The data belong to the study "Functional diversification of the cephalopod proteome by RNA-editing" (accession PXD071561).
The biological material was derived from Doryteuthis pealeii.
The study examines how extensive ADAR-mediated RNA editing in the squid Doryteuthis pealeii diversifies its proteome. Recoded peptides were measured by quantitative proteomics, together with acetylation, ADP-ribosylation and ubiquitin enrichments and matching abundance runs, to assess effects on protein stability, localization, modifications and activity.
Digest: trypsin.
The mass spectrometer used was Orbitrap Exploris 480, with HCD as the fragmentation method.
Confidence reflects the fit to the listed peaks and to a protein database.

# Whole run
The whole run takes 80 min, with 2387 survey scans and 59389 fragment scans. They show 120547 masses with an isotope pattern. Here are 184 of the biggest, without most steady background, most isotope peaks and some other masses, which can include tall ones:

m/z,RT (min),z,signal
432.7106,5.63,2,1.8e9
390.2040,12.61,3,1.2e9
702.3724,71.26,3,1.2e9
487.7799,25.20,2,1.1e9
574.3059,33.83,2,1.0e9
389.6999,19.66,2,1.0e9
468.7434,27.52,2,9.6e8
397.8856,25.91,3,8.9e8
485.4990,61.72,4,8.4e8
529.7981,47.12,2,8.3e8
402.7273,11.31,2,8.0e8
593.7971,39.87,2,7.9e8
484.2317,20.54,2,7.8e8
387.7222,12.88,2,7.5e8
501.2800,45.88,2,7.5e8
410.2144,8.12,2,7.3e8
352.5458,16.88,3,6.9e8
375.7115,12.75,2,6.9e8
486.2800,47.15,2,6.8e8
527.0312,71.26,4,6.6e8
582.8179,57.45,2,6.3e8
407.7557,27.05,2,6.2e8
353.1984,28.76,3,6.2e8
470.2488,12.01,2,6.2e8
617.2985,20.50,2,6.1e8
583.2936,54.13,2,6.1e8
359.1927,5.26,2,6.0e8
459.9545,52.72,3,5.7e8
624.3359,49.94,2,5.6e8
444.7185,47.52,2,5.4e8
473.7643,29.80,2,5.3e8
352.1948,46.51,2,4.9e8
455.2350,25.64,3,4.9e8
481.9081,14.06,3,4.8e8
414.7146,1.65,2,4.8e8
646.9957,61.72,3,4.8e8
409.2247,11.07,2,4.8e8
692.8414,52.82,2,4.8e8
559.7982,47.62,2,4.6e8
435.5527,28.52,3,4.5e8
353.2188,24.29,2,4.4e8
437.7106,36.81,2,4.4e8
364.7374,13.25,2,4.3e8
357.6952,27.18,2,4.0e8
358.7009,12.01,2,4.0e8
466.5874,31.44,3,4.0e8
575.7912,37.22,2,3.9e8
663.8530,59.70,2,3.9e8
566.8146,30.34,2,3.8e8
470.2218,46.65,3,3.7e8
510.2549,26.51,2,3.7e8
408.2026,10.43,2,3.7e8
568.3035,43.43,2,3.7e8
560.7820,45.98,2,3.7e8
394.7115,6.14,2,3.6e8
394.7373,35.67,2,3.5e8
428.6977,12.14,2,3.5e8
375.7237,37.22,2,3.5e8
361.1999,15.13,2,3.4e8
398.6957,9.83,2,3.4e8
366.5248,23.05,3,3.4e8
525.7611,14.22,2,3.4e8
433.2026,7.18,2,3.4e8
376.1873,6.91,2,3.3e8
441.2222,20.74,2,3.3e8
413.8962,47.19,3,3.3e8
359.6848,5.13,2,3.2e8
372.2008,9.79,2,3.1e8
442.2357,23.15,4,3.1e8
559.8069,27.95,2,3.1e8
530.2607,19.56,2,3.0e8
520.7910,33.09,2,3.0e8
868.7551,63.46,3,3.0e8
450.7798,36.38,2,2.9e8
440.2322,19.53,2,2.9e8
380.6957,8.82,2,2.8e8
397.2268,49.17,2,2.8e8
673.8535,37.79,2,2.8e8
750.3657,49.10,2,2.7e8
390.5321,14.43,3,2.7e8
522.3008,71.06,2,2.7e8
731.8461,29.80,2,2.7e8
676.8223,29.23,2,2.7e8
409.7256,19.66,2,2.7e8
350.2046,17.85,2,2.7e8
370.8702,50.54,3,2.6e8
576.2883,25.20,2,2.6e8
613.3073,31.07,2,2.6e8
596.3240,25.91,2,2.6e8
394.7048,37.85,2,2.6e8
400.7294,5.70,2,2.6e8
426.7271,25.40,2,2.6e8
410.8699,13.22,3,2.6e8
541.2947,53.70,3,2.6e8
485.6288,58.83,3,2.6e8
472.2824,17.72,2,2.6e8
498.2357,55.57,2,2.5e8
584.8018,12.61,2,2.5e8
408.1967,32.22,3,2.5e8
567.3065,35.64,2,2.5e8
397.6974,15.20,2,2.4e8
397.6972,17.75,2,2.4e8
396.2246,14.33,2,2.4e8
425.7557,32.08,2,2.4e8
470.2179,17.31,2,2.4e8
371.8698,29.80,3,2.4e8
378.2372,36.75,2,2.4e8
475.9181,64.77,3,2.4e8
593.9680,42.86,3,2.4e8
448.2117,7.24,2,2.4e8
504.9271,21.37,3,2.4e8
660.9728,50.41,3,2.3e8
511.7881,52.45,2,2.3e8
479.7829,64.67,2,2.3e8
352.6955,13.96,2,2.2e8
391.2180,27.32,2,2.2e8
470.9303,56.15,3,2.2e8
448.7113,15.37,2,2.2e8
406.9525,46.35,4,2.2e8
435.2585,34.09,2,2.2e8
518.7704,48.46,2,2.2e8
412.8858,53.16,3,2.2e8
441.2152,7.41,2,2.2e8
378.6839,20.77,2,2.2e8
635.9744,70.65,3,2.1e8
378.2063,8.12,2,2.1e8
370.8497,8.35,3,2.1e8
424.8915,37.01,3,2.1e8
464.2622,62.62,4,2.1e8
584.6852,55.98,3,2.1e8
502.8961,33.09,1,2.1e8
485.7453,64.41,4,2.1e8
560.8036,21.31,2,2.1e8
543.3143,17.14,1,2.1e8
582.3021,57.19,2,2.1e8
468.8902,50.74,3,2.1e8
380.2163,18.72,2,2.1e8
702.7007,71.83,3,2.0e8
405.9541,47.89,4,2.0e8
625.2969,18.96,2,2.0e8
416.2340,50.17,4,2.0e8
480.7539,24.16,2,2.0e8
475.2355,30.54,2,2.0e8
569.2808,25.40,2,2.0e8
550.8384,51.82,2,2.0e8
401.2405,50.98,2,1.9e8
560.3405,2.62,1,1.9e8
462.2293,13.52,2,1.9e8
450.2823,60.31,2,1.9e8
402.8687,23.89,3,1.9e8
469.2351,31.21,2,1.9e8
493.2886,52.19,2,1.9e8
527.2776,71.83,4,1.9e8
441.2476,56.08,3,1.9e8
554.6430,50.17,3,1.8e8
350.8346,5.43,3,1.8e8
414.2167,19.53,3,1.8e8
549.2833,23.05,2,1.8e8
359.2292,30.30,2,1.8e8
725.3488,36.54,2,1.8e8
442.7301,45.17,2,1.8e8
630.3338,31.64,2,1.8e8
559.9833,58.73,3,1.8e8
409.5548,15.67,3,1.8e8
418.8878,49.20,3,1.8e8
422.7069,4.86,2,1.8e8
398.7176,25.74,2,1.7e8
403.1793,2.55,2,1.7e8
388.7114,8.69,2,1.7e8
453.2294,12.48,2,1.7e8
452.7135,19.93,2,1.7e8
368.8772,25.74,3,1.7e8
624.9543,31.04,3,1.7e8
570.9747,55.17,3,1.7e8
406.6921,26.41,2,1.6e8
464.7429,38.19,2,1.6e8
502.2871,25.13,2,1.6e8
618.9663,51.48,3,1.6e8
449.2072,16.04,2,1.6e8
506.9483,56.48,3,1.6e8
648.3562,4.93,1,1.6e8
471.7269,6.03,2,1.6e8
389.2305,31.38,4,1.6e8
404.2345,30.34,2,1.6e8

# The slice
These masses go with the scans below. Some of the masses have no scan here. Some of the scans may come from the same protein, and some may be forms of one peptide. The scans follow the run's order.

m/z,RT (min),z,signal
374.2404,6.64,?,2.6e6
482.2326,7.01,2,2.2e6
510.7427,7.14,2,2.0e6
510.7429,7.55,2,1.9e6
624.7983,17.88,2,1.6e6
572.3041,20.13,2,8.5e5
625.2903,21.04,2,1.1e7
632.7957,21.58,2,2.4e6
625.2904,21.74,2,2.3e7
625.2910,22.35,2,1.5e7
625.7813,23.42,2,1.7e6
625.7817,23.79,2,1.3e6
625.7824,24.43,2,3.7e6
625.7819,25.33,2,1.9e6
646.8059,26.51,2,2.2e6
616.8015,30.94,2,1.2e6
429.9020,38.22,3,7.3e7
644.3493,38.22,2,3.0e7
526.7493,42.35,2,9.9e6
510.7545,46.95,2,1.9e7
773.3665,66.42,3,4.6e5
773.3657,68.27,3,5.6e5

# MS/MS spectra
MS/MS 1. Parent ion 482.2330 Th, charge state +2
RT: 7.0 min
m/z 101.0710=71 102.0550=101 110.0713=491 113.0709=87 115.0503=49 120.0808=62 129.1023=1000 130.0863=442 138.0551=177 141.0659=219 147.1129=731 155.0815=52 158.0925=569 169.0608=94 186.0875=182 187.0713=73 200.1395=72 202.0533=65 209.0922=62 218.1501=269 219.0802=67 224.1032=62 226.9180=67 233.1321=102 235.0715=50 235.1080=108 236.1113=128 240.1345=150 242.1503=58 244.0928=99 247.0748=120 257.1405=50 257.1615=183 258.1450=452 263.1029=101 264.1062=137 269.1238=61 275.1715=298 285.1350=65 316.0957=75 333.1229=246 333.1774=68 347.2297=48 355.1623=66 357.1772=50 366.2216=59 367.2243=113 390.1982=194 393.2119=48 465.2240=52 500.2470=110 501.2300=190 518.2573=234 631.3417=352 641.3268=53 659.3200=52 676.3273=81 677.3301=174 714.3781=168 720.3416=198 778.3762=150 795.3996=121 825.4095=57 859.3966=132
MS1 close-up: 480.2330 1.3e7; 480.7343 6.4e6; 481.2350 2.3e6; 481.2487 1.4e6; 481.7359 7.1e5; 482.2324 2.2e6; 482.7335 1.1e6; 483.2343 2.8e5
Top candidate: NAM(ox)IQDQK
ID confidence: almost certain
Source protein: Sodium/calcium exchanger regulatory protein 1 (C4N147, Doryteuthis pealeii)
Peak assignments: 147.1129: y_1, 275.1715: y_2, 390.1982: y_3, 518.2573: y_4, 631.3417: y_5, 778.3762: y_6, 186.0875: b_2, 333.1229: b_3, 129.1023: y_1-H2O, 130.0863: y_1-NH3, 257.1615: y_2-H2O, 258.1450: y_2-NH3, 500.2470: y_4-H2O, 501.2300: y_4-NH3, 714.3781: y_6-CH4SO, 169.0608: b_2-NH3, 269.1238: b_3-CH4SO, 316.0957: b_3-NH3, 158.0925: a_2, 219.0802: int. AM(ox), 242.1503: int. IQ, 244.0928: int. QD, 357.1772: int. IQD, 101.0710: immonium Q

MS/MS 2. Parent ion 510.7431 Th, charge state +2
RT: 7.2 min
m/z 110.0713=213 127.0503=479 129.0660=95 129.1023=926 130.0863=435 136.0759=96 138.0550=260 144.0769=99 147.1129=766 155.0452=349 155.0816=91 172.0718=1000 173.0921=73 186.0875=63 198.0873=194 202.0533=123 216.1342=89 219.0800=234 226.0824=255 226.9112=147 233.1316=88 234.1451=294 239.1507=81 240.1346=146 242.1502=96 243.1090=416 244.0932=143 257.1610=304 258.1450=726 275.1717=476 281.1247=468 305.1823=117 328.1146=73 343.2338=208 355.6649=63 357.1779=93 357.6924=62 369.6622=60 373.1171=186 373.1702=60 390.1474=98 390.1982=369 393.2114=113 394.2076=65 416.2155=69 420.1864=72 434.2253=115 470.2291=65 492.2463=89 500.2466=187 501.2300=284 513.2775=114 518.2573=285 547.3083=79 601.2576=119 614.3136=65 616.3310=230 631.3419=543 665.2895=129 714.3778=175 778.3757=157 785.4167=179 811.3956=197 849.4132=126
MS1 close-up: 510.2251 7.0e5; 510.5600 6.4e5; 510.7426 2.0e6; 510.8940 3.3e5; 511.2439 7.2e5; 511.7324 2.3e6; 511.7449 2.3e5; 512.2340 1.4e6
Compared with scan 1, the neutral mass is about 57.02 Da heavier. The peaks in common include scan 1's y_1, y_2, y_3, y_4, y_5 and y_6. Shifted by that mass: that scan's b_2 to 243.1090 (b_3 here), b_3 to 390.1474 (b_4 here).
Top candidate: GNAM(ox)IQDQK
ID confidence: almost certain
Source protein: Sodium/calcium exchanger regulatory protein 1 (C4N147, Doryteuthis pealeii)
Peak assignments: 147.1129: y_1, 275.1717: y_2, 390.1982: y_3, 518.2573: y_4, 631.3419: y_5, 778.3757: y_6, 849.4132: y_7, 172.0718: b_2, 243.1090: b_3, 390.1474: b_4, 129.1023: y_1-H2O, 130.0863: y_1-NH3, 257.1610: y_2-H2O, 258.1450: y_2-NH3, 373.1702: y_3-NH3, 500.2466: y_4-H2O, 501.2300: y_4-NH3, 614.3136: y_5-NH3, 714.3778: y_6-CH4SO, 785.4167: y_7-CH4SO, 155.0452: b_2-NH3, 226.0824: b_3-NH3, 373.1171: b_4-NH3, 144.0769: a_2, 186.0875: int. NA, 219.0800: int. AM(ox), 242.1502: int. IQ, 244.0932: int. QD, 357.1779: int. IQD

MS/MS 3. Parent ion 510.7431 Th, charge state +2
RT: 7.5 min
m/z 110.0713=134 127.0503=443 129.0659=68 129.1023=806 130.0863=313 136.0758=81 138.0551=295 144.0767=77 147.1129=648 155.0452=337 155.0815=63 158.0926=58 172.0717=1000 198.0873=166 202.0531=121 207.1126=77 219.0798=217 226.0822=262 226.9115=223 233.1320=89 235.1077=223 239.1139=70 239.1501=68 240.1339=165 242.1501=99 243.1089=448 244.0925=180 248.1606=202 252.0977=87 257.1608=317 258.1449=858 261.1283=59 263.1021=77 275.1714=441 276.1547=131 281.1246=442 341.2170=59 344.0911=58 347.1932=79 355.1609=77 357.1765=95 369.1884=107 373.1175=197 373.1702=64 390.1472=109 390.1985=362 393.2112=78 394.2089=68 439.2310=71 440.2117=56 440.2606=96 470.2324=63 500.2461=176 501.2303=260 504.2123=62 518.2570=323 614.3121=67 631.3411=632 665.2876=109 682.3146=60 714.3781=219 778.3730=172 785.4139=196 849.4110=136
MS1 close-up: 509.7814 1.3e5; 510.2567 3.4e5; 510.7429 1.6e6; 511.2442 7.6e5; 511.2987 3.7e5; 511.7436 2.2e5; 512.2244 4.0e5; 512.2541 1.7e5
The same precursor as scan 2 and at about the same time. Shared peaks include that scan's b_4, y_1, y_2, y_3, y_4, y_5, y_6 and y_7.
Top candidate: GNAM(ox)IQDQK
ID confidence: almost certain
Source protein: Sodium/calcium exchanger regulatory protein 1 (C4N147, Doryteuthis pealeii)
Peak assignments: 147.1129: y_1, 275.1714: y_2, 390.1985: y_3, 518.2570: y_4, 631.3411: y_5, 778.3730: y_6, 849.4110: y_7, 172.0717: b_2, 243.1089: b_3, 390.1472: b_4, 129.1023: y_1-H2O, 130.0863: y_1-NH3, 257.1608: y_2-H2O, 258.1449: y_2-NH3, 373.1702: y_3-NH3, 500.2461: y_4-H2O, 501.2303: y_4-NH3, 614.3121: y_5-NH3, 714.3781: y_6-CH4SO, 785.4139: y_7-CH4SO, 155.0452: b_2-NH3, 226.0822: b_3-NH3, 373.1175: b_4-NH3, 439.2310: b_5-CH4SO, 682.3146: b_7-CH4SO, 144.0767: a_2, 219.0798: int. AM(ox), 233.1320: int. M(ox)I-CO, 242.1501: int. IQ, 244.0925: int. QD, 261.1283: int. M(ox)I, 357.1765: int. IQD, 504.2123: int. M(ox)IQD

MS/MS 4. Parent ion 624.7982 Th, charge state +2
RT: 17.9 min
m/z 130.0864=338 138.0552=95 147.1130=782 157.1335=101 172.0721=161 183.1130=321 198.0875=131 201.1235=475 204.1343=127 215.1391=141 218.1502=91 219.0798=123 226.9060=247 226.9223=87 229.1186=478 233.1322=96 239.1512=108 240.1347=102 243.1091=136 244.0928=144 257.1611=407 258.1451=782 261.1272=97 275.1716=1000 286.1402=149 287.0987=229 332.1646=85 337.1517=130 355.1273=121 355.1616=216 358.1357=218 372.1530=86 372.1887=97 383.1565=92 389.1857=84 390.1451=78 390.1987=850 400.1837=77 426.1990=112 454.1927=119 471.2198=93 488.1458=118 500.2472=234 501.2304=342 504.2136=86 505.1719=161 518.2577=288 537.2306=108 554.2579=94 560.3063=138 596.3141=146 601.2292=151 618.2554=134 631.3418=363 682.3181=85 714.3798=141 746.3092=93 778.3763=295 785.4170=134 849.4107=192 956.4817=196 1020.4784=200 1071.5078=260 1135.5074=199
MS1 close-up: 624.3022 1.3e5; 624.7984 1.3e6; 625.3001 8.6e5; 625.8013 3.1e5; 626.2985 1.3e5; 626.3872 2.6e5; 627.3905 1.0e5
Against scan 2, the neutral mass is about 228.11 Da heavier. Shared peaks include that scan's y_1, y_2, y_3, y_4, y_5, y_6 and y_7. Moved by the same mass: that scan's b_2 to 400.1837 (b_4 here), b_3 to 471.2198 (b_5 here), b_4 to 618.2554 (b_6 here).
Top candidate: IDGNAM(ox)IQDQK
ID confidence: almost certain
Source protein: Sodium/calcium exchanger regulatory protein 1 (C4N147, Doryteuthis pealeii)
Peak assignments: 147.1130: y_1, 275.1716: y_2, 390.1987: y_3, 518.2577: y_4, 631.3418: y_5, 778.3763: y_6, 849.4107: y_7, 1020.4784: y_9, 1135.5074: y_10, 229.1186: b_2, 286.1402: b_3, 400.1837: b_4, 471.2198: b_5, 618.2554: b_6, 130.0864: y_1-NH3, 257.1611: y_2-H2O, 372.1887: y_3-H2O, 500.2472: y_4-H2O, 501.2304: y_4-NH3, 714.3798: y_6-CH4SO, 785.4170: y_7-CH4SO, 956.4817: y_9-CH4SO, 1071.5078: y_10-CH4SO, 383.1565: b_4-NH3, 454.1927: b_5-NH3, 554.2579: b_6-CH4SO, 601.2292: b_6-NH3, 201.1235: a_2, 258.1451: a_3, 172.0721: int. GN, 219.0798: int. AM(ox), 233.1322: int. M(ox)I-CO, 243.1091: int. GNA, 244.0928: int. QD, 261.1272: int. M(ox)I, 287.0987: int. DGN, 332.1646: int. AM(ox)I, 358.1357: int. DGNA, 372.1530: int. QDQ, 389.1857: int. M(ox)IQ, 390.1451: int. GNAM(ox), 504.2136: int. M(ox)IQD

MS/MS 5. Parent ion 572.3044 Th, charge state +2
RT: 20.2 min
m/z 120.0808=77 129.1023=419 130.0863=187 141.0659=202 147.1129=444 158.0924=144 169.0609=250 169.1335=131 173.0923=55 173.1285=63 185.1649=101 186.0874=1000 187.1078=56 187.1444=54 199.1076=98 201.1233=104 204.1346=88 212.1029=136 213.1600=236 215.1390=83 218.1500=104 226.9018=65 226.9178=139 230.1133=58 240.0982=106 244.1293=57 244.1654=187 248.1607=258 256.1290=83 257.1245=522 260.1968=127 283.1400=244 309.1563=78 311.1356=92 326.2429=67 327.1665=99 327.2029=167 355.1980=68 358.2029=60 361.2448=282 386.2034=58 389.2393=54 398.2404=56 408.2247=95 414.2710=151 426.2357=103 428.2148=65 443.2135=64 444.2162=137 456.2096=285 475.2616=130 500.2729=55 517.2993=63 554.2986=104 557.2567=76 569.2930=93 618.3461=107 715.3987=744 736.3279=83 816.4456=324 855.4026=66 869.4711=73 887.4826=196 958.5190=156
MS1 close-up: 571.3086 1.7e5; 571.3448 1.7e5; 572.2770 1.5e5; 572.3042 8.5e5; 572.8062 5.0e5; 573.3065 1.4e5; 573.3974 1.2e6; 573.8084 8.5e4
Top candidate: ANAATPTQEIK
ID confidence: almost certain
Source protein: Sodium/calcium exchanger regulatory protein 1 (C4N147, Doryteuthis pealeii)
Peak assignments: 147.1129: y_1, 260.1968: y_2, 389.2393: y_3, 517.2993: y_4, 618.3461: y_5, 715.3987: y_6, 358.2029: y_6^2+, 816.4456: y_7, 887.4826: y_8, 958.5190: y_9, 186.0874: b_2, 257.1245: b_3, 129.1023: y_1-H2O, 130.0863: y_1-NH3, 500.2729: y_4-NH3, 869.4711: y_8-H2O, 169.0609: b_2-NH3, 240.0982: b_3-NH3, 311.1356: b_4-NH3, 158.0924: a_2, 173.0923: int. AT, 199.1076: int. TP, 212.1029: int. TQ-H2O, 230.1133: int. TQ, 244.1293: int. AAT, 309.1563: int. PTQ-H2O, 327.1665: int. PTQ, 428.2148: int. TPTQ, 456.2096: int. PTQE, 569.2930: int. PTQEI

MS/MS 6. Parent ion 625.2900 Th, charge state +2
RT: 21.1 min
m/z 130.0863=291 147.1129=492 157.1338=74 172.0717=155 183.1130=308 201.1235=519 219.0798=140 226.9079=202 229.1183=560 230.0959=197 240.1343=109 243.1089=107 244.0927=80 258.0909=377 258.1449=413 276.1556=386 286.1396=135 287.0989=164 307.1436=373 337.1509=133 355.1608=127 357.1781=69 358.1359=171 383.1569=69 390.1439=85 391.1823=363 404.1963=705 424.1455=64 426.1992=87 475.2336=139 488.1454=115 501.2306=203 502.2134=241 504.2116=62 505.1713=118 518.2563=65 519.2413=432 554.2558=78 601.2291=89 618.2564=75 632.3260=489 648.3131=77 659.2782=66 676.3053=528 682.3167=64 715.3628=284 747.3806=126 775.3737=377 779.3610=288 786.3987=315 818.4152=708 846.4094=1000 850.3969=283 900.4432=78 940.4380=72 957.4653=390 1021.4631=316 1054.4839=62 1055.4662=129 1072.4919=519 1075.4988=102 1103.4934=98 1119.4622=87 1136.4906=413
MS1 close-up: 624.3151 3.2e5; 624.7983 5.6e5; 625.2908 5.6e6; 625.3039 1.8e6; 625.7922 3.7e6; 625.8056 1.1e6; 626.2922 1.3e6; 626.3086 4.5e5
Against scan 4, this peptide measures about 0.98 Da heavier. Recurring here: scan 4's b_2, b_3, b_6 and y_1. Shifted by that mass: scan 4's y_2 to 276.1556, y_3 to 391.1823, y_4 to 519.2413, y_5 to 632.3260, y_6 to 779.3610.
Top candidate: IDGNAM(ox)IQDQ(deam)K
ID confidence: almost certain
Source protein: Sodium/calcium exchanger regulatory protein 1 (C4N147, Doryteuthis pealeii)
Peak assignments: 147.1129: y_1, 276.1556: y_2, 391.1823: y_3, 519.2413: y_4, 632.3260: y_5, 779.3610: y_6, 850.3969: y_7, 1021.4631: y_9, 1136.4906: y_10, 229.1183: b_2, 286.1396: b_3, 618.2564: b_6, 130.0863: y_1-NH3, 501.2306: y_4-H2O, 502.2134: y_4-NH3, 715.3628: y_6-CH4SO, 786.3987: y_7-CH4SO, 900.4432: y_8-CH4SO, 957.4653: y_9-CH4SO, 1072.4919: y_10-CH4SO, 1119.4622: y_10-NH3, 383.1569: b_4-NH3, 554.2558: b_6-CH4SO, 601.2291: b_6-NH3, 201.1235: a_2, 258.1449: a_3, 243.1089: int. GNA, 287.0989: int. DGN, 357.1781: int. IQD, 358.1359: int. DGNA, 390.1439: int. GNAM(ox), 504.2116: int. M(ox)IQD

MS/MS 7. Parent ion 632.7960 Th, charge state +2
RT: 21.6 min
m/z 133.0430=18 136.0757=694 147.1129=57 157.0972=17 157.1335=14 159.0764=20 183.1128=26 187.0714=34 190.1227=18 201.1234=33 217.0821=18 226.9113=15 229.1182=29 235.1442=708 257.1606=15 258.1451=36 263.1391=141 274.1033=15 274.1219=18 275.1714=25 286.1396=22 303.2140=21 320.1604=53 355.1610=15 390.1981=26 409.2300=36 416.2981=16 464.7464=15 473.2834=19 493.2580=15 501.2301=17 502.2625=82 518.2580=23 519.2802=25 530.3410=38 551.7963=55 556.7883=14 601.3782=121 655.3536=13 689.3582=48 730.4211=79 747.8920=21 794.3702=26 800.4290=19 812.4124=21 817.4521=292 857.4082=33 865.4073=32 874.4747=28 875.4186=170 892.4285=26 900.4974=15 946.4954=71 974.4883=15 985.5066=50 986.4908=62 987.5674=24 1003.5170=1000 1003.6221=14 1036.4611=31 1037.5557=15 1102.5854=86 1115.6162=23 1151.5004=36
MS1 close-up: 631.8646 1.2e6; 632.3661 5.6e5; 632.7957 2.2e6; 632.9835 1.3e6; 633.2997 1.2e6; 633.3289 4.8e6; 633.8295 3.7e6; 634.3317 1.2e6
Top candidate: IDGNAM(diox)IQDQK
ID confidence: about even
Source protein: Sodium/calcium exchanger regulatory protein 1 (C4N147, Doryteuthis pealeii), if the peptide is right
Peak assignments: 147.1129: y_1, 275.1714: y_2, 390.1981: y_3, 518.2580: y_4, 794.3702: y_6, 865.4073: y_7, 1151.5004: y_10, 229.1182: b_2, 286.1396: b_3, 257.1606: y_2-H2O, 501.2301: y_4-NH3, 201.1234: a_2, 258.1451: a_3

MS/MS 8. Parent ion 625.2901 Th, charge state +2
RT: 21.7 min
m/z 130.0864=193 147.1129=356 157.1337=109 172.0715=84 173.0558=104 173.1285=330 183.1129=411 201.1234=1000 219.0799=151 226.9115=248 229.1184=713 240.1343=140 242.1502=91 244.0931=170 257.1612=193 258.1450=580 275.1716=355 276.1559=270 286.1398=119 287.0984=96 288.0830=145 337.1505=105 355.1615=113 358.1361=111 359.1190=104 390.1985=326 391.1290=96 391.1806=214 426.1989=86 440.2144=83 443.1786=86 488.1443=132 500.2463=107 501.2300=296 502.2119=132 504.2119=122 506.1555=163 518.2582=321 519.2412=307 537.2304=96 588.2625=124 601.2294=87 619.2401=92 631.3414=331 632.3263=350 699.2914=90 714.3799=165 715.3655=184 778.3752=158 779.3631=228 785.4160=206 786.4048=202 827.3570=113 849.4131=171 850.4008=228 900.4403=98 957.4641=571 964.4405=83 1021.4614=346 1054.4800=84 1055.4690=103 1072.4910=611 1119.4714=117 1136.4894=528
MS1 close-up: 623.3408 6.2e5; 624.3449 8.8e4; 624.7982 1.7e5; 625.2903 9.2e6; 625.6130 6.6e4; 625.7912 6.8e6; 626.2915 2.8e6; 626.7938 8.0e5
The same precursor as scan 6. A modification may sit on another residue here, which would move the fragments between the two sites. Shared peaks include that scan's b_2, b_3, y_1, y_9 and y_10.
Top candidate: IDGN(deam)AM(ox)IQDQK
ID confidence: highly likely
Source protein: Sodium/calcium exchanger regulatory protein 1 (C4N147, Doryteuthis pealeii)
Peak assignments: 147.1129: y_1, 275.1716: y_2, 390.1985: y_3, 518.2582: y_4, 631.3414: y_5, 778.3752: y_6, 849.4131: y_7, 964.4405: y_8, 1021.4614: y_9, 1136.4894: y_10, 229.1184: b_2, 286.1398: b_3, 619.2401: b_6, 130.0864: y_1-NH3, 257.1612: y_2-H2O, 500.2463: y_4-H2O, 501.2300: y_4-NH3, 714.3799: y_6-CH4SO, 785.4160: y_7-CH4SO, 900.4403: y_8-CH4SO, 957.4641: y_9-CH4SO, 1072.4910: y_10-CH4SO, 1119.4714: y_10-NH3, 601.2294: b_6-H2O, 201.1234: a_2, 258.1450: a_3, 173.0558: int. DG, 219.0799: int. AM(ox), 242.1502: int. IQ, 244.0931: int. QD, 288.0830: int. DGN(deam), 359.1190: int. DGN(deam)A, 391.1290: int. GN(deam)AM(ox), 504.2119: int. M(ox)IQD

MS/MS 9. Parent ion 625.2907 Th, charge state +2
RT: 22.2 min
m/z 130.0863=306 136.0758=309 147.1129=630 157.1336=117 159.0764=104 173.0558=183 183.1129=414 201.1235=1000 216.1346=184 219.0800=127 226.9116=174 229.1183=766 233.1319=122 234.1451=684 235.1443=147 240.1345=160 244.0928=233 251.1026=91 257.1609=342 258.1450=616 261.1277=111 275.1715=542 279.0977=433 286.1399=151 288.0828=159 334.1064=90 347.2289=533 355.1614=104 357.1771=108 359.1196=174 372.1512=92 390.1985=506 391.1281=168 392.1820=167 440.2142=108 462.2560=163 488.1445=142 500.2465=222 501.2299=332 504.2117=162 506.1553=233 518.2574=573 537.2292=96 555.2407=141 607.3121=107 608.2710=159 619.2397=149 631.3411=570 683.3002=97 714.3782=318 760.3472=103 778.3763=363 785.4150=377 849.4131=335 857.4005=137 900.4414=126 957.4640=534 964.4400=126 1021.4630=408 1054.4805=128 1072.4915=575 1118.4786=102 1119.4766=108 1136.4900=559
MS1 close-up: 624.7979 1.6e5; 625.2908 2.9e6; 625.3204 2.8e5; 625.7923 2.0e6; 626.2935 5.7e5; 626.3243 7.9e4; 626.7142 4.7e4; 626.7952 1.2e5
Same precursor as scan 8. Shared peaks include scan 8's y_3, y_4, y_5, y_6, y_7, y_8, y_9 and y_10.
Top candidate: IDGN(deam)AM(ox)IQDQK
ID confidence: almost certain
Source protein: Sodium/calcium exchanger regulatory protein 1 (C4N147, Doryteuthis pealeii)
Peak assignments: 147.1129: y_1, 275.1715: y_2, 390.1985: y_3, 518.2574: y_4, 631.3411: y_5, 778.3763: y_6, 849.4131: y_7, 964.4400: y_8, 1021.4630: y_9, 1136.4900: y_10, 229.1183: b_2, 286.1399: b_3, 619.2397: b_6, 130.0863: y_1-NH3, 257.1609: y_2-H2O, 500.2465: y_4-H2O, 501.2299: y_4-NH3, 714.3782: y_6-CH4SO, 785.4150: y_7-CH4SO, 900.4414: y_8-CH4SO, 957.4640: y_9-CH4SO, 1072.4915: y_10-CH4SO, 1118.4786: y_10-H2O, 555.2407: b_6-CH4SO, 201.1235: a_2, 258.1450: a_3, 173.0558: int. DG, 219.0800: int. AM(ox), 233.1319: int. M(ox)I-CO, 244.0928: int. QD, 261.1277: int. M(ox)I, 288.0828: int. DGN(deam), 334.1064: int. N(deam)AM(ox), 357.1771: int. IQD, 359.1196: int. DGN(deam)A, 372.1512: int. QDQ, 391.1281: int. GN(deam)AM(ox), 504.2117: int. M(ox)IQD, 1119.4766: y_10-H2O isotope

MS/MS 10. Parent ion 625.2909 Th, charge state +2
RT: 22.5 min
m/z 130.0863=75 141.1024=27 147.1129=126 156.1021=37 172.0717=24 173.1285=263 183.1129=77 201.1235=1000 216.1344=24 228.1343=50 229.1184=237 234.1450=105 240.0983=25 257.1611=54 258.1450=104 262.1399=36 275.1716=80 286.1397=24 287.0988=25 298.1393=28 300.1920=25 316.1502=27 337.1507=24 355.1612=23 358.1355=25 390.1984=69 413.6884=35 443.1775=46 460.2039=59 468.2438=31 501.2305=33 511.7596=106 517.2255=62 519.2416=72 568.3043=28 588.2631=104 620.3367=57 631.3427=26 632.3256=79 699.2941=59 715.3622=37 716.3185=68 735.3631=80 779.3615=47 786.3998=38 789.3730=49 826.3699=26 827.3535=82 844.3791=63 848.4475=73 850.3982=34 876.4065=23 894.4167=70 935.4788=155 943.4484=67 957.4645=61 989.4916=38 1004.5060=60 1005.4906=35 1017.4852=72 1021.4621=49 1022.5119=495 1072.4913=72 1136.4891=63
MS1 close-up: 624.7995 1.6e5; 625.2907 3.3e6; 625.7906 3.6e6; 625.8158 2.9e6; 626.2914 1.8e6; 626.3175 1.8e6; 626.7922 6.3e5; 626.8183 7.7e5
The same precursor as scan 9 and at about the same time. A modification may sit on another residue here, which would move the fragments between the two sites. Recurring here: scan 9's b_2, b_3, y_1, y_2, y_3, y_9 and y_10.
Top candidate: IDGNAM(ox)IQ(deam)DQK
ID confidence: almost certain
Source protein: Sodium/calcium exchanger regulatory protein 1 (C4N147, Doryteuthis pealeii)
Peak assignments: 147.1129: y_1, 275.1716: y_2, 390.1984: y_3, 519.2416: y_4, 632.3256: y_5, 779.3615: y_6, 850.3982: y_7, 1021.4621: y_9, 1136.4891: y_10, 229.1184: b_2, 286.1397: b_3, 130.0863: y_1-NH3, 257.1611: y_2-H2O, 501.2305: y_4-H2O, 715.3622: y_6-CH4SO, 786.3998: y_7-CH4SO, 957.4645: y_9-CH4SO, 1072.4913: y_10-CH4SO, 201.1235: a_2, 258.1450: a_3, 287.0988: int. DGN, 358.1355: int. DGNA

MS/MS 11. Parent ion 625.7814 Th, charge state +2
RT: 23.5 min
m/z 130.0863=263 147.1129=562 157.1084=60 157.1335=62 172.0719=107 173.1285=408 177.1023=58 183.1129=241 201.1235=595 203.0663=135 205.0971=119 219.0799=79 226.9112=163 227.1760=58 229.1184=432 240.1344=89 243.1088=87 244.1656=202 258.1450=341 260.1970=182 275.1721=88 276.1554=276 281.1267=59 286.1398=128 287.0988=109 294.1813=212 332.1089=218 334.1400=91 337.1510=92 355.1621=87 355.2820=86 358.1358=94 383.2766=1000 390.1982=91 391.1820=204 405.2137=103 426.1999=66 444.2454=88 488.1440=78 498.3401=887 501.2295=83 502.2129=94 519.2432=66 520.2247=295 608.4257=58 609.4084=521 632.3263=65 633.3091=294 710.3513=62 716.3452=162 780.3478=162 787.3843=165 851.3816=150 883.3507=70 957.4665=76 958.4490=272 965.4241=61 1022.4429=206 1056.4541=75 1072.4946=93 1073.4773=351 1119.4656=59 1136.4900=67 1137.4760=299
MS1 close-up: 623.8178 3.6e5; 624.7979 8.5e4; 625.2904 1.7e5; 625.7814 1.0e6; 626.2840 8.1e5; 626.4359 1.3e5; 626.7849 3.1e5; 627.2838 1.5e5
Relative to scan 10, this peptide measures about 0.98 Da heavier. Recurring here: scan 10's b_2, b_3 and y_1. Shifted by that mass: scan 10's y_2 to 276.1554, y_3 to 391.1820, y_4 to 520.2247, y_5 to 633.3091, y_6 to 780.3478.
Top candidate: IDGNAM(ox)IQ(deam)DQ(deam)K
ID confidence: highly likely
Source protein: Sodium/calcium exchanger regulatory protein 1 (C4N147, Doryteuthis pealeii)
Peak assignments: 147.1129: y_1, 276.1554: y_2, 391.1820: y_3, 520.2247: y_4, 633.3091: y_5, 780.3478: y_6, 851.3816: y_7, 965.4241: y_8, 1022.4429: y_9, 1137.4760: y_10, 229.1184: b_2, 286.1398: b_3, 130.0863: y_1-NH3, 502.2129: y_4-H2O, 716.3452: y_6-CH4SO, 787.3843: y_7-CH4SO, 958.4490: y_9-CH4SO, 1073.4773: y_10-CH4SO, 1119.4656: y_10-H2O, 201.1235: a_2, 258.1450: a_3, 243.1088: int. GNA, 287.0988: int. DGN, 358.1358: int. DGNA

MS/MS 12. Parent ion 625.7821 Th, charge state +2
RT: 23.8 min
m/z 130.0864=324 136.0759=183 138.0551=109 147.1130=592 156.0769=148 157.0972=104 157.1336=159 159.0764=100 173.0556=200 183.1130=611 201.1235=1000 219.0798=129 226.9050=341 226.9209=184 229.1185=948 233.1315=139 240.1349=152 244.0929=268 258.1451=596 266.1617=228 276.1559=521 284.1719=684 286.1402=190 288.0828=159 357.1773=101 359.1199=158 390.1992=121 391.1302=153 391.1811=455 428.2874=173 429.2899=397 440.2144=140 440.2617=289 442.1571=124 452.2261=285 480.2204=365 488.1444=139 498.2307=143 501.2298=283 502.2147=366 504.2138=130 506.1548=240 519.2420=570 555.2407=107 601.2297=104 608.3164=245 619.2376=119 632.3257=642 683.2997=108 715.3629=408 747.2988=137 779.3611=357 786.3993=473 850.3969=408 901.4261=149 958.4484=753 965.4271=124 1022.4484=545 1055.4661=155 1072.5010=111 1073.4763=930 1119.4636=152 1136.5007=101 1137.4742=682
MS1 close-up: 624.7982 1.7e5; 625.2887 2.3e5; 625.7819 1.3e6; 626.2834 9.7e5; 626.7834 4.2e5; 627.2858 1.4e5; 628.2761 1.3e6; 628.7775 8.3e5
The same precursor as scan 11 and at about the same time. A modification may sit on another residue here, which would move the fragments between the two sites. The peaks in common include scan 11's b_2, b_3, y_1, y_2, y_3, y_8, y_9 and y_10.
Top candidate: IDGN(deam)AM(ox)IQDQ(deam)K
ID confidence: almost certain
Source protein: Sodium/calcium exchanger regulatory protein 1 (C4N147, Doryteuthis pealeii)
Peak assignments: 147.1130: y_1, 276.1559: y_2, 391.1811: y_3, 519.2420: y_4, 632.3257: y_5, 779.3611: y_6, 850.3969: y_7, 965.4271: y_8, 1022.4484: y_9, 1137.4742: y_10, 229.1185: b_2, 286.1402: b_3, 619.2376: b_6, 130.0864: y_1-NH3, 501.2298: y_4-H2O, 502.2147: y_4-NH3, 715.3629: y_6-CH4SO, 786.3993: y_7-CH4SO, 901.4261: y_8-CH4SO, 958.4484: y_9-CH4SO, 1073.4763: y_10-CH4SO, 1119.4636: y_10-H2O, 555.2407: b_6-CH4SO, 601.2297: b_6-H2O, 201.1235: a_2, 258.1451: a_3, 173.0556: int. DG, 219.0798: int. AM(ox), 244.0929: int. QD, 288.0828: int. DGN(deam), 357.1773: int. IQD, 359.1199: int. DGN(deam)A, 391.1302: int. GN(deam)AM(ox), 504.2138: int. M(ox)IQD

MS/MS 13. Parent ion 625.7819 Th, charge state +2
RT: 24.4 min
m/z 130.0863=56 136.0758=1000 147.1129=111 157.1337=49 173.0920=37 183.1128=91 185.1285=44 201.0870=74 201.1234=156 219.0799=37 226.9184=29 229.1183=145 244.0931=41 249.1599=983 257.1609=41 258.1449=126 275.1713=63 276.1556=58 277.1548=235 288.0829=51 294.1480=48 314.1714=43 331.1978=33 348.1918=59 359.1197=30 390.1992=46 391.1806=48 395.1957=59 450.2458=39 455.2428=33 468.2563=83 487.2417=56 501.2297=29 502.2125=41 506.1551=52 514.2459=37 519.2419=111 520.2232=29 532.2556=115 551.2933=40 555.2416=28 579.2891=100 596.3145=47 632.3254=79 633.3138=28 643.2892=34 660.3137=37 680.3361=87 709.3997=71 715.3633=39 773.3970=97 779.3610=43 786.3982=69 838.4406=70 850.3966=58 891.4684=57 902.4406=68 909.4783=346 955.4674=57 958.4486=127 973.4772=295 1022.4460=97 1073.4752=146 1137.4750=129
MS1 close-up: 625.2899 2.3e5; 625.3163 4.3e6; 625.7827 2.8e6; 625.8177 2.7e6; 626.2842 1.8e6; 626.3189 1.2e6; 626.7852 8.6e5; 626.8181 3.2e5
Same precursor as scan 12. A modification may sit on another residue here, which would move the fragments between the two sites. Shared peaks include scan 12's b_2, y_1, y_4, y_5, y_6, y_7, y_9 and y_10.
Top candidate: IDGN(deam)AM(ox)IQ(deam)DQK
ID confidence: more likely than not
Other candidates: IDGN(deam)AM(ox)IQDQ(deam)K - less likely
Too few site-determining ions to place the modification firmly.
Source protein: Sodium/calcium exchanger regulatory protein 1 (C4N147, Doryteuthis pealeii)
Peak assignments, taking the likeliest candidate: 147.1129: y_1, 275.1713: y_2, 390.1992: y_3, 519.2419: y_4, 632.3254: y_5, 779.3610: y_6, 850.3966: y_7, 1022.4460: y_9, 1137.4750: y_10, 229.1183: b_2, 130.0863: y_1-NH3, 257.1609: y_2-H2O, 501.2297: y_4-H2O, 502.2125: y_4-NH3, 715.3633: y_6-CH4SO, 786.3982: y_7-CH4SO, 958.4486: y_9-CH4SO, 1073.4752: y_10-CH4SO, 555.2416: b_6-CH4SO, 201.1234: a_2, 258.1449: a_3

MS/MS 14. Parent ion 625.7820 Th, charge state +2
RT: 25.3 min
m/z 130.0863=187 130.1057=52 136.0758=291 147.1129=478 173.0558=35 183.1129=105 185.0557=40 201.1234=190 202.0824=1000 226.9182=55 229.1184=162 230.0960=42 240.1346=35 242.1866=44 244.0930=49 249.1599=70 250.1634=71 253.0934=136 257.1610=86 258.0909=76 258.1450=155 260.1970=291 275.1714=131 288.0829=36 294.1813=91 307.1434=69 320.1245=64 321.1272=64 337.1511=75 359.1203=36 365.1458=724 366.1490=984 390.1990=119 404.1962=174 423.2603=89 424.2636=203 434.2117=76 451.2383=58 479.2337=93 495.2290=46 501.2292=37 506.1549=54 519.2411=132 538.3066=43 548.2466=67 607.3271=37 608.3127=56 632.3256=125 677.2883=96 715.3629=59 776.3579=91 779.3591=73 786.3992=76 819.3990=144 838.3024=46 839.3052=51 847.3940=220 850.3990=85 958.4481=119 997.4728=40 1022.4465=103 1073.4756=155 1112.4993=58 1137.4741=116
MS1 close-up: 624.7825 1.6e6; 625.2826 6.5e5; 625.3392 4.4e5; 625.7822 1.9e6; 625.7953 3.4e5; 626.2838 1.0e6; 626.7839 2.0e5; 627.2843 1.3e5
The same precursor as scan 12, but 2 min later. A modification may sit on another residue here, which would move the fragments between the two sites. The peaks in common include scan 12's b_2, y_1, y_4, y_5, y_6, y_7, y_9 and y_10.
Top candidate: IDGN(deam)AM(ox)IQ(deam)DQK
ID confidence: almost certain
Source protein: Sodium/calcium exchanger regulatory protein 1 (C4N147, Doryteuthis pealeii)
Peak assignments: 147.1129: y_1, 275.1714: y_2, 390.1990: y_3, 519.2411: y_4, 632.3256: y_5, 779.3591: y_6, 850.3990: y_7, 1022.4465: y_9, 1137.4741: y_10, 229.1184: b_2, 130.0863: y_1-NH3, 257.1610: y_2-H2O, 501.2292: y_4-H2O, 715.3629: y_6-CH4SO, 786.3992: y_7-CH4SO, 958.4481: y_9-CH4SO, 1073.4756: y_10-CH4SO, 201.1234: a_2, 258.1450: a_3, 244.0930: int. GN(deam)A, 288.0829: int. DGN(deam), 359.1203: int. DGN(deam)A

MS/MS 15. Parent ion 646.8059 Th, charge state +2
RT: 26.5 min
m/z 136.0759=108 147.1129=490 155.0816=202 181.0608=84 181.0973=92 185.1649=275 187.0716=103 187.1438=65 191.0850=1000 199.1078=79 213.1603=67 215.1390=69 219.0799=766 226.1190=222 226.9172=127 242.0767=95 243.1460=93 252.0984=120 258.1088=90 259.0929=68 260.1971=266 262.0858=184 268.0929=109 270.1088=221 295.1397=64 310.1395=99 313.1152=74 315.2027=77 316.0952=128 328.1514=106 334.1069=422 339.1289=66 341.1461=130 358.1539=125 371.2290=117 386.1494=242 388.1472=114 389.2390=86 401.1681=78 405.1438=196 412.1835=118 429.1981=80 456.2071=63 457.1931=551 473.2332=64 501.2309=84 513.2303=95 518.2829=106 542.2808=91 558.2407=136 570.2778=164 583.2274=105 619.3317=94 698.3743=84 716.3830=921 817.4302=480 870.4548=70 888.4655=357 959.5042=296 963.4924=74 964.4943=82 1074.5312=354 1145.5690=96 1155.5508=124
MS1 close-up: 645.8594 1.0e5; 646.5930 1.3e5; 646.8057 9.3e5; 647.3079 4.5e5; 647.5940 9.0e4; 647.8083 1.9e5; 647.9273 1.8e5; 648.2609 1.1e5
Relative to scan 5, this peptide measures about 149.00 Da heavier. Shared peaks include scan 5's y_1, y_2 and y_3.
Top candidate: M(ox)AN(deam)AATPTQ(deam)EIK
ID confidence: almost certain
Source protein: Sodium/calcium exchanger regulatory protein 1 (C4N147, Doryteuthis pealeii)
Peak assignments: 147.1129: y_1, 260.1971: y_2, 389.2390: y_3, 518.2829: y_4, 619.3317: y_5, 716.3830: y_6, 817.4302: y_7, 888.4655: y_8, 959.5042: y_9, 1074.5312: y_10, 1145.5690: y_11, 219.0799: b_2, 334.1069: b_3, 405.1438: b_4, 371.2290: y_3-H2O, 698.3743: y_6-H2O, 870.4548: y_8-H2O, 155.0816: b_2-CH4SO, 270.1088: b_3-CH4SO, 316.0952: b_3-H2O, 341.1461: b_4-CH4SO, 412.1835: b_5-CH4SO, 513.2303: b_6-CH4SO, 191.0850: a_2, 181.0973: int. TP-H2O, 187.0716: int. AN(deam), 199.1078: int. TP, 258.1088: int. AN(deam)A, 259.0929: int. Q(deam)E, 310.1395: int. PTQ(deam)-H2O, 328.1514: int. PTQ(deam), 429.1981: int. TPTQ(deam), 457.1931: int. PTQ(deam)E, 570.2778: int. PTQ(deam)EI

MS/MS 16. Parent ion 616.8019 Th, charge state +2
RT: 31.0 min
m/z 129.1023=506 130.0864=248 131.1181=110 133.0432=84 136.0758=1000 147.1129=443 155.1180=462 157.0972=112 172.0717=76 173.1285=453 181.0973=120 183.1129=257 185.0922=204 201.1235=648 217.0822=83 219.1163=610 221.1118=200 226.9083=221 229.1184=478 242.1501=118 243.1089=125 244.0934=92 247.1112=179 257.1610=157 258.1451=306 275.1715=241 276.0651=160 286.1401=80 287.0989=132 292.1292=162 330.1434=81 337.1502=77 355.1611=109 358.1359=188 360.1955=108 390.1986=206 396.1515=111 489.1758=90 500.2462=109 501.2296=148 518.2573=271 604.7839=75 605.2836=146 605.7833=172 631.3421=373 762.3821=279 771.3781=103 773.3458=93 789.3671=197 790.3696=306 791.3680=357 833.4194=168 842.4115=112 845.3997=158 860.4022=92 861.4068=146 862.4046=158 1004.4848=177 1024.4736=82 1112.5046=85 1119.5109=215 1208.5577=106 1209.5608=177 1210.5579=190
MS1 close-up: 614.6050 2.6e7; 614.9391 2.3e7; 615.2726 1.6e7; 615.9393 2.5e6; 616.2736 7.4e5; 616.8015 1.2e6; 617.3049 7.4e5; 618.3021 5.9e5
Relative to scan 4, the neutral mass is about 15.99 Da lighter. Recurring here: that scan's b_2, b_3, y_1, y_2, y_3, y_4 and y_5. Moved by the same mass: that scan's y_6 to 762.3821, y_7 to 833.4194, y_9 to 1004.4848, y_10 to 1119.5109.
Top candidate: IDGNAMIQDQK
ID confidence: almost certain
Source protein: Sodium/calcium exchanger regulatory protein 1 (C4N147, Doryteuthis pealeii)
Peak assignments: 147.1129: y_1, 275.1715: y_2, 390.1986: y_3, 518.2573: y_4, 631.3421: y_5, 762.3821: y_6, 833.4194: y_7, 1004.4848: y_9, 1119.5109: y_10, 229.1184: b_2, 286.1401: b_3, 129.1023: y_1-H2O, 130.0864: y_1-NH3, 257.1610: y_2-H2O, 500.2462: y_4-H2O, 501.2296: y_4-NH3, 201.1235: a_2, 258.1451: a_3, 243.1089: int. GNA, 287.0989: int. DGN, 358.1359: int. DGNA

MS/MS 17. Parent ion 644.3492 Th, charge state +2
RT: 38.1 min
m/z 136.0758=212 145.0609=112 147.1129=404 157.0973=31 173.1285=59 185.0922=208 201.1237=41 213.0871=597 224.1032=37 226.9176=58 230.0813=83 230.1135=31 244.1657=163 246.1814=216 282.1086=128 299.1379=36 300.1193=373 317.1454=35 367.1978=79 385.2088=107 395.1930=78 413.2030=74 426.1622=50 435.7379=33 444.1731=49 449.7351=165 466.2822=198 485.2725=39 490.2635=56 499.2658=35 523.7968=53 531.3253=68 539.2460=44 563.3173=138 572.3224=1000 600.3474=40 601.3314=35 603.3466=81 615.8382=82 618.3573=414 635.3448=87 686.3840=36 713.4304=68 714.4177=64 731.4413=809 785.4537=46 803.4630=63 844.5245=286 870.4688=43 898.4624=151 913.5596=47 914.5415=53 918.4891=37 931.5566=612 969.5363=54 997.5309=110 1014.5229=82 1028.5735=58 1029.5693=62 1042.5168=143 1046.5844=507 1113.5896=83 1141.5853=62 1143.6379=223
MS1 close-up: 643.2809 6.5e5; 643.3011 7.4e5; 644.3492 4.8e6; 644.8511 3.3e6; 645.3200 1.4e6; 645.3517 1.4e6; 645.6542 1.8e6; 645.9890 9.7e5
Top candidate: GSPDSILSREVK
ID confidence: almost certain
Source protein: Sodium/calcium exchanger regulatory protein 1 (C4N147, Doryteuthis pealeii)
Peak assignments: 147.1129: y_1, 246.1814: y_2, 531.3253: y_4, 618.3573: y_5, 731.4413: y_6, 844.5245: y_7, 931.5566: y_8, 466.2822: y_8^2+, 1046.5844: y_9, 523.7968: y_9^2+, 1143.6379: y_10, 572.3224: y_10^2+, 615.8382: y_11^2+, 145.0609: b_2, 444.1731: b_5, 1042.5168: b_10, 1141.5853: b_11, 600.3474: y_5-H2O, 601.3314: y_5-NH3, 713.4304: y_6-H2O, 714.4177: y_6-NH3, 1028.5735: y_9-H2O, 563.3173: y_10-H2O^2+, 224.1032: b_3-H2O, 426.1622: b_5-H2O, 539.2460: b_6-H2O, 1014.5229: a_10, 1113.5896: a_11, 635.3448: parent-H2O^2+, 157.0973: int. SP-CO, 173.1285: int. SI-CO, 185.0922: int. SP, 201.1237: int. SI, 213.0871: int. PD, 282.1086: int. SPD-H2O, 300.1193: int. SPD, 413.2030: int. PDSI, 1029.5693: y_9-H2O isotope

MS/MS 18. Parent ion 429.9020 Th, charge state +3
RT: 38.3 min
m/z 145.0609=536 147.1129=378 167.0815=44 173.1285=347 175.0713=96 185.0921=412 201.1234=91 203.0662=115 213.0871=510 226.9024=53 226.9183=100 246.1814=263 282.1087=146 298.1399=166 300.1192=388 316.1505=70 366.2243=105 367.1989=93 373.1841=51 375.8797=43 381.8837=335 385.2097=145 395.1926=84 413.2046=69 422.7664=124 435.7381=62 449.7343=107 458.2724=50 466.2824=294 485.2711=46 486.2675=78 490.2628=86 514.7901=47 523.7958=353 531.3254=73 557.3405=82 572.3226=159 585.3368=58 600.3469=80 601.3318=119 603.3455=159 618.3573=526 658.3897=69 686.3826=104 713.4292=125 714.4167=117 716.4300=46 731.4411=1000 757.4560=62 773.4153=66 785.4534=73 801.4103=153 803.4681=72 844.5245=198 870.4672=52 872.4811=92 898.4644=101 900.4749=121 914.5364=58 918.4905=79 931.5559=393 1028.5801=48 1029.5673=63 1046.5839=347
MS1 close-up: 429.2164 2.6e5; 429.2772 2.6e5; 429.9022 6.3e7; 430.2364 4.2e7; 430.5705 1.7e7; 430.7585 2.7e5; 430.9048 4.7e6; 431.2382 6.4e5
The same neutral mass as scan 17, in a different charge state and at about the same time. Shared peaks include scan 17's y_5, y_6, y_7, y_8, y_8^2+, y_9, y_9^2+ and y_10^2+.
Top candidate: GSPDSILSREVK
ID confidence: almost certain
Source protein: Sodium/calcium exchanger regulatory protein 1 (C4N147, Doryteuthis pealeii)
Peak assignments: 147.1129: y_1, 246.1814: y_2, 531.3254: y_4, 618.3573: y_5, 731.4411: y_6, 366.2243: y_6^2+, 844.5245: y_7, 422.7664: y_7^2+, 931.5559: y_8, 466.2824: y_8^2+, 1046.5839: y_9, 523.7958: y_9^2+, 572.3226: y_10^2+, 381.8837: y_10^3+, 145.0609: b_2, 600.3469: y_5-H2O, 601.3318: y_5-NH3, 713.4292: y_6-H2O, 714.4167: y_6-NH3, 914.5364: y_8-NH3, 1028.5801: y_9-H2O, 1029.5673: y_9-NH3, 514.7901: y_9-H2O^2+, 167.0815: int. SP-H2O, 173.1285: int. SI-CO, 175.0713: int. DS-CO, 185.0921: int. SP, 201.1234: int. SI, 203.0662: int. DS, 213.0871: int. PD, 282.1087: int. SPD-H2O, 298.1399: int. DSI-H2O, 300.1192: int. SPD, 316.1505: int. DSI, 373.1841: int. SRE, 413.2046: int. PDSI, 486.2675: int. LSRE

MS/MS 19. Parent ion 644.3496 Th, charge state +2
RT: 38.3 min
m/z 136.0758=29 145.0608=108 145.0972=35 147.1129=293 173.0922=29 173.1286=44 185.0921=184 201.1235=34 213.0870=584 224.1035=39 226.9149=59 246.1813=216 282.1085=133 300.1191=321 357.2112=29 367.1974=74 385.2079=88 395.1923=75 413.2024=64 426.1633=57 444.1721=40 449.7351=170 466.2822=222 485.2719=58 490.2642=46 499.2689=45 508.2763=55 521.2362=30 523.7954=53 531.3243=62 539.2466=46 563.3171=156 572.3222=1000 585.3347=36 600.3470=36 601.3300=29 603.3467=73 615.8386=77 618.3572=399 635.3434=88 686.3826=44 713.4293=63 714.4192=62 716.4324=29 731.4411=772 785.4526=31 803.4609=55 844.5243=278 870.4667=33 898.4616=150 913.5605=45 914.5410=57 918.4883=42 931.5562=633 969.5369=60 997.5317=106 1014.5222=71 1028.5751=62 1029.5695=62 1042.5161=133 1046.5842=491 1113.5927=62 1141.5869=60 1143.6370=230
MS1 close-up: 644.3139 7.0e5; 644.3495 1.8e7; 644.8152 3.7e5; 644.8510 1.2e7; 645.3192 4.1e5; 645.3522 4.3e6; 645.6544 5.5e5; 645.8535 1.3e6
Same neutral mass as scan 18, at another charge and at about the same time. Recurring here: scan 18's y_5, y_6, y_7, y_8, y_8^2+, y_9, y_9^2+ and y_10^2+.
Top candidate: GSPDSILSREVK
ID confidence: almost certain
Source protein: Sodium/calcium exchanger regulatory protein 1 (C4N147, Doryteuthis pealeii)
Peak assignments: 147.1129: y_1, 246.1813: y_2, 531.3243: y_4, 618.3572: y_5, 731.4411: y_6, 844.5243: y_7, 931.5562: y_8, 466.2822: y_8^2+, 1046.5842: y_9, 523.7954: y_9^2+, 1143.6370: y_10, 572.3222: y_10^2+, 615.8386: y_11^2+, 145.0608: b_2, 444.1721: b_5, 1042.5161: b_10, 1141.5869: b_11, 357.2112: y_3-H2O, 600.3470: y_5-H2O, 601.3300: y_5-NH3, 713.4293: y_6-H2O, 714.4192: y_6-NH3, 1028.5751: y_9-H2O, 563.3171: y_10-H2O^2+, 224.1035: b_3-H2O, 426.1633: b_5-H2O, 539.2466: b_6-H2O, 1014.5222: a_10, 1113.5927: a_11, 635.3434: parent-H2O^2+, 173.1286: int. SI-CO, 185.0921: int. SP, 201.1235: int. SI, 213.0870: int. PD, 282.1085: int. SPD-H2O, 300.1191: int. SPD, 413.2024: int. PDSI, 1029.5695: y_9-H2O isotope

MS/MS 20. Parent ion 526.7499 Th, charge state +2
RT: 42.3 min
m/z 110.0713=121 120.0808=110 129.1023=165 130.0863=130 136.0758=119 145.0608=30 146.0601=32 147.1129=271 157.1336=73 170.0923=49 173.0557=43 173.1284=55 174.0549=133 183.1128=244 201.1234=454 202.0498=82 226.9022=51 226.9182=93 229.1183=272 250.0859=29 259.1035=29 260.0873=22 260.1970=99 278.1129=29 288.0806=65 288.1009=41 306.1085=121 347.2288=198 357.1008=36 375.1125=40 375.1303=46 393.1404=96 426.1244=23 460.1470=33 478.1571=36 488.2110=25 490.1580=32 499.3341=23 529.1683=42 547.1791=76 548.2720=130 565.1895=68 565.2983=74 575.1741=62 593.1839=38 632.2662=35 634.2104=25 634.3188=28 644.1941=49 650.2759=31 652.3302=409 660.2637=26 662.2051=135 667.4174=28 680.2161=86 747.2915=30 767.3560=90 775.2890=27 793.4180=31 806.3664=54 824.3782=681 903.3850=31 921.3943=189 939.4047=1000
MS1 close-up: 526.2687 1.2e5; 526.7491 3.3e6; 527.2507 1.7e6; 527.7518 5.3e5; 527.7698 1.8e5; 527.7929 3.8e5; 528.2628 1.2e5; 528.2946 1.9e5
Top candidate: IDGDSW(diox)SIK
ID confidence: highly likely
Source protein: Sodium/calcium exchanger regulatory protein 1 (C4N147, Doryteuthis pealeii)
Peak assignments: 147.1129: y_1, 260.1970: y_2, 347.2288: y_3, 565.2983: y_4, 652.3302: y_5, 767.3560: y_6, 824.3782: y_7, 939.4047: y_8, 229.1183: b_2, 129.1023: y_1-H2O, 130.0863: y_1-NH3, 548.2720: y_4-NH3, 634.3188: y_5-H2O, 806.3664: y_7-H2O, 921.3943: y_8-H2O, 775.2890: b_7-H2O, 201.1234: a_2, 145.0608: int. DG-CO, 173.0557: int. DG, 260.0873: int. GDS, 278.1129: int. SW(diox)-CO, 288.0806: int. DGD, 306.1085: int. SW(diox), 375.1125: int. DGDS, 375.1303: int. SW(diox)S-H2O, 393.1404: int. SW(diox)S, 478.1571: int. GDSW(diox)

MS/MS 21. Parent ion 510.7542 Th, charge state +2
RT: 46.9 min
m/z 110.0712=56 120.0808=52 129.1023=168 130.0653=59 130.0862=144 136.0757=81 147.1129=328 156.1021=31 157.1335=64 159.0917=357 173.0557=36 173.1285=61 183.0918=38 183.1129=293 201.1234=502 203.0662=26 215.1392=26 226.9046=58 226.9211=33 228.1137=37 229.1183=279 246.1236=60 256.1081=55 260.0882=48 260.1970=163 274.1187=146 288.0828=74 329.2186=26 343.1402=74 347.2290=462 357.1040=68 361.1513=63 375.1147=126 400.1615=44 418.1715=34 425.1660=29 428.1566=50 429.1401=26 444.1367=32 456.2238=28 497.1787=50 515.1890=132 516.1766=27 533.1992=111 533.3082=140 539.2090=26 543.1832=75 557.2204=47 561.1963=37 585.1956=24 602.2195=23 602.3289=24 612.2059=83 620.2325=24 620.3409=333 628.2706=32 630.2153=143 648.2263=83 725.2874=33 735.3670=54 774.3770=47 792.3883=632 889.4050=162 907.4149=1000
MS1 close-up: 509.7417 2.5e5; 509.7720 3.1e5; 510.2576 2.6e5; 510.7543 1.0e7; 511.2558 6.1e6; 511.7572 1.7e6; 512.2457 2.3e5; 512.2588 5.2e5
Compared with scan 20, the neutral mass is about 31.99 Da lighter. Shared peaks include that scan's b_2, y_1, y_2 and y_3. Shifted by that mass: that scan's y_4 to 533.3082, y_5 to 620.3409, y_6 to 735.3670, y_7 to 792.3883, y_8 to 907.4149.
Top candidate: IDGDSWSIK
ID confidence: almost certain
Source protein: Sodium/calcium exchanger regulatory protein 1 (C4N147, Doryteuthis pealeii)
Peak assignments: 147.1129: y_1, 260.1970: y_2, 347.2290: y_3, 533.3082: y_4, 620.3409: y_5, 735.3670: y_6, 792.3883: y_7, 907.4149: y_8, 229.1183: b_2, 129.1023: y_1-H2O, 130.0862: y_1-NH3, 329.2186: y_3-H2O, 602.3289: y_5-H2O, 774.3770: y_7-H2O, 889.4050: y_8-H2O, 201.1234: a_2, 173.0557: int. DG, 203.0662: int. DS, 246.1236: int. SW-CO, 256.1081: int. SW-H2O, 260.0882: int. GDS, 274.1187: int. SW, 288.0828: int. DGD, 343.1402: int. SWS-H2O, 361.1513: int. SWS, 375.1147: int. DGDS, 159.0917: immonium W

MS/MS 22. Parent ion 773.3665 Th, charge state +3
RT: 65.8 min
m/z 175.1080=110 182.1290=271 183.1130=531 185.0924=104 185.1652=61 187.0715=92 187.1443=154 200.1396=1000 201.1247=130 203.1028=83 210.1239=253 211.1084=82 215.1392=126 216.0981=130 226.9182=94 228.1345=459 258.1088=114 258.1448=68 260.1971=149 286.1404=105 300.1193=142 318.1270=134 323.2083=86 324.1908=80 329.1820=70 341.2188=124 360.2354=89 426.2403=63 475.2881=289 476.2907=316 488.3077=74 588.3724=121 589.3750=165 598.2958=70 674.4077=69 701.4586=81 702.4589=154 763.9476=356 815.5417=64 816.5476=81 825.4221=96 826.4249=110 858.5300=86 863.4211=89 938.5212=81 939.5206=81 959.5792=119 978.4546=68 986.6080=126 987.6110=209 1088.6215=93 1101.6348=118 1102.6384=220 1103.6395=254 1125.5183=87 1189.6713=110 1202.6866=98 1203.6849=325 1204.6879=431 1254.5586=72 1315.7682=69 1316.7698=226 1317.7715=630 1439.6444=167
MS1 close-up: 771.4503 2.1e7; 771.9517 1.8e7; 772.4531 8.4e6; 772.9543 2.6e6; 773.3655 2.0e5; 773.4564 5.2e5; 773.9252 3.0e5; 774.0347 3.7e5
Top candidate: TTDISFTIGQEFDETTGDGRK
ID confidence: highly likely
Source protein: Sodium/calcium exchanger regulatory protein 1 (C4N147, Doryteuthis pealeii)
Peak assignments: 360.2354: y_3, 863.4211: y_8, 978.4546: y_9, 1125.5183: y_10, 1254.5586: y_11, 1439.6444: y_13, 203.1028: b_2, 318.1270: b_3, 185.0924: b_2-H2O, 300.1193: b_3-H2O, 175.1080: a_2

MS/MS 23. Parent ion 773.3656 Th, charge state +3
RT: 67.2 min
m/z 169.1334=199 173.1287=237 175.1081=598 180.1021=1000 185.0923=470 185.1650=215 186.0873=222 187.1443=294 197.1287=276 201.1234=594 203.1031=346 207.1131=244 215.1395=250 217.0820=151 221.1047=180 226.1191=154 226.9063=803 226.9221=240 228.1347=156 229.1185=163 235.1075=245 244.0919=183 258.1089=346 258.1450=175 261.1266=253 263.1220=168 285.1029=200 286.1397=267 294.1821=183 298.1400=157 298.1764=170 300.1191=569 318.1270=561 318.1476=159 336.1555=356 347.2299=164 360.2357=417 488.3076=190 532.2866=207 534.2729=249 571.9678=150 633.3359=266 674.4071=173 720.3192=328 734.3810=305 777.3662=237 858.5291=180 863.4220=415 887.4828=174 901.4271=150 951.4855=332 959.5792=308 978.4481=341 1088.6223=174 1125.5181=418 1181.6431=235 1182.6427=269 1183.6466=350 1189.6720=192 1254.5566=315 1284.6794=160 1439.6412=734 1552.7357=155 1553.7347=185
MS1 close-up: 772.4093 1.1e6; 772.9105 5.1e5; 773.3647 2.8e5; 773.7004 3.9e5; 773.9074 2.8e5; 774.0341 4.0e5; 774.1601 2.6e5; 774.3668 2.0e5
Same precursor as scan 22. The peaks in common include scan 22's b_2, b_3, y_3, y_8, y_9, y_10, y_11 and y_13.
Top candidate: TTDISFTIGQEFDETTGDGRK
ID confidence: almost certain
Source protein: Sodium/calcium exchanger regulatory protein 1 (C4N147, Doryteuthis pealeii)
Peak assignments: 360.2357: y_3, 532.2866: y_5, 633.3359: y_6, 734.3810: y_7, 863.4220: y_8, 978.4481: y_9, 1125.5181: y_10, 1254.5566: y_11, 1439.6412: y_13, 720.3192: y_13^2+, 1552.7357: y_14, 203.1031: b_2, 318.1270: b_3, 185.0923: b_2-H2O, 300.1191: b_3-H2O, 175.1081: a_2, 318.1476: int. SFT-H2O, 336.1555: int. SFT, 1553.7347: y_14 isotope

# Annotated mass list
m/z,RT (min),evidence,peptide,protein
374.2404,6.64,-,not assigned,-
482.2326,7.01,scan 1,NAM(ox)IQDQK,Sodium/calcium exchanger regulatory protein 1 (C4N147)
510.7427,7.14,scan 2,GNAM(ox)IQDQK,Sodium/calcium exchanger regulatory protein 1 (C4N147)
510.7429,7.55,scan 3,GNAM(ox)IQDQK,Sodium/calcium exchanger regulatory protein 1 (C4N147)
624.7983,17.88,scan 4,IDGNAM(ox)IQDQK,Sodium/calcium exchanger regulatory protein 1 (C4N147)
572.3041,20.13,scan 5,ANAATPTQEIK,Sodium/calcium exchanger regulatory protein 1 (C4N147)
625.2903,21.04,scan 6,IDGNAM(ox)IQDQ(deam)K,Sodium/calcium exchanger regulatory protein 1 (C4N147)
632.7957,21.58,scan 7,IDGNAM(diox)IQDQK (only a guess),"Sodium/calcium exchanger regulatory protein 1 (C4N147), if the peptide is right"
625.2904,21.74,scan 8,IDGN(deam)AM(ox)IQDQK,Sodium/calcium exchanger regulatory protein 1 (C4N147)
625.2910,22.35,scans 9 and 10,IDGNAM(ox)IQ(deam)DQK,Sodium/calcium exchanger regulatory protein 1 (C4N147)
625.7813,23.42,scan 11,IDGNAM(ox)IQ(deam)DQ(deam)K,Sodium/calcium exchanger regulatory protein 1 (C4N147)
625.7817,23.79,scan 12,IDGN(deam)AM(ox)IQDQ(deam)K,Sodium/calcium exchanger regulatory protein 1 (C4N147)
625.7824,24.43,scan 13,IDGN(deam)AM(ox)IQ(deam)DQK (site uncertain),Sodium/calcium exchanger regulatory protein 1 (C4N147)
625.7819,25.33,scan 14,IDGN(deam)AM(ox)IQ(deam)DQK,Sodium/calcium exchanger regulatory protein 1 (C4N147)
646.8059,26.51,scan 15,M(ox)AN(deam)AATPTQ(deam)EIK,Sodium/calcium exchanger regulatory protein 1 (C4N147)
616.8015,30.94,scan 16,IDGNAMIQDQK,Sodium/calcium exchanger regulatory protein 1 (C4N147)
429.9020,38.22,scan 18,GSPDSILSREVK,Sodium/calcium exchanger regulatory protein 1 (C4N147)
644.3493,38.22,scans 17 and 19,GSPDSILSREVK,Sodium/calcium exchanger regulatory protein 1 (C4N147)
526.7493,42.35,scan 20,IDGDSW(diox)SIK,Sodium/calcium exchanger regulatory protein 1 (C4N147)
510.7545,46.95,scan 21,IDGDSWSIK,Sodium/calcium exchanger regulatory protein 1 (C4N147)
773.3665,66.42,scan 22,TTDISFTIGQEFDETTGDGRK,Sodium/calcium exchanger regulatory protein 1 (C4N147)
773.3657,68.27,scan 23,TTDISFTIGQEFDETTGDGRK,Sodium/calcium exchanger regulatory protein 1 (C4N147)

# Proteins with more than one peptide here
- Scans 1, 2, 3, 4, 5, 6, 8, 9, 10, 11, 12, 13, 14, 15, 16, 17, 18, 19, 20, 21, 22 and 23: 8 peptides of Sodium/calcium exchanger regulatory protein 1 (C4N147, Doryteuthis pealeii). These scans cover residues 33-53, 60-80 and 87-109 of its 132 residues. Scan 7 may belong here too.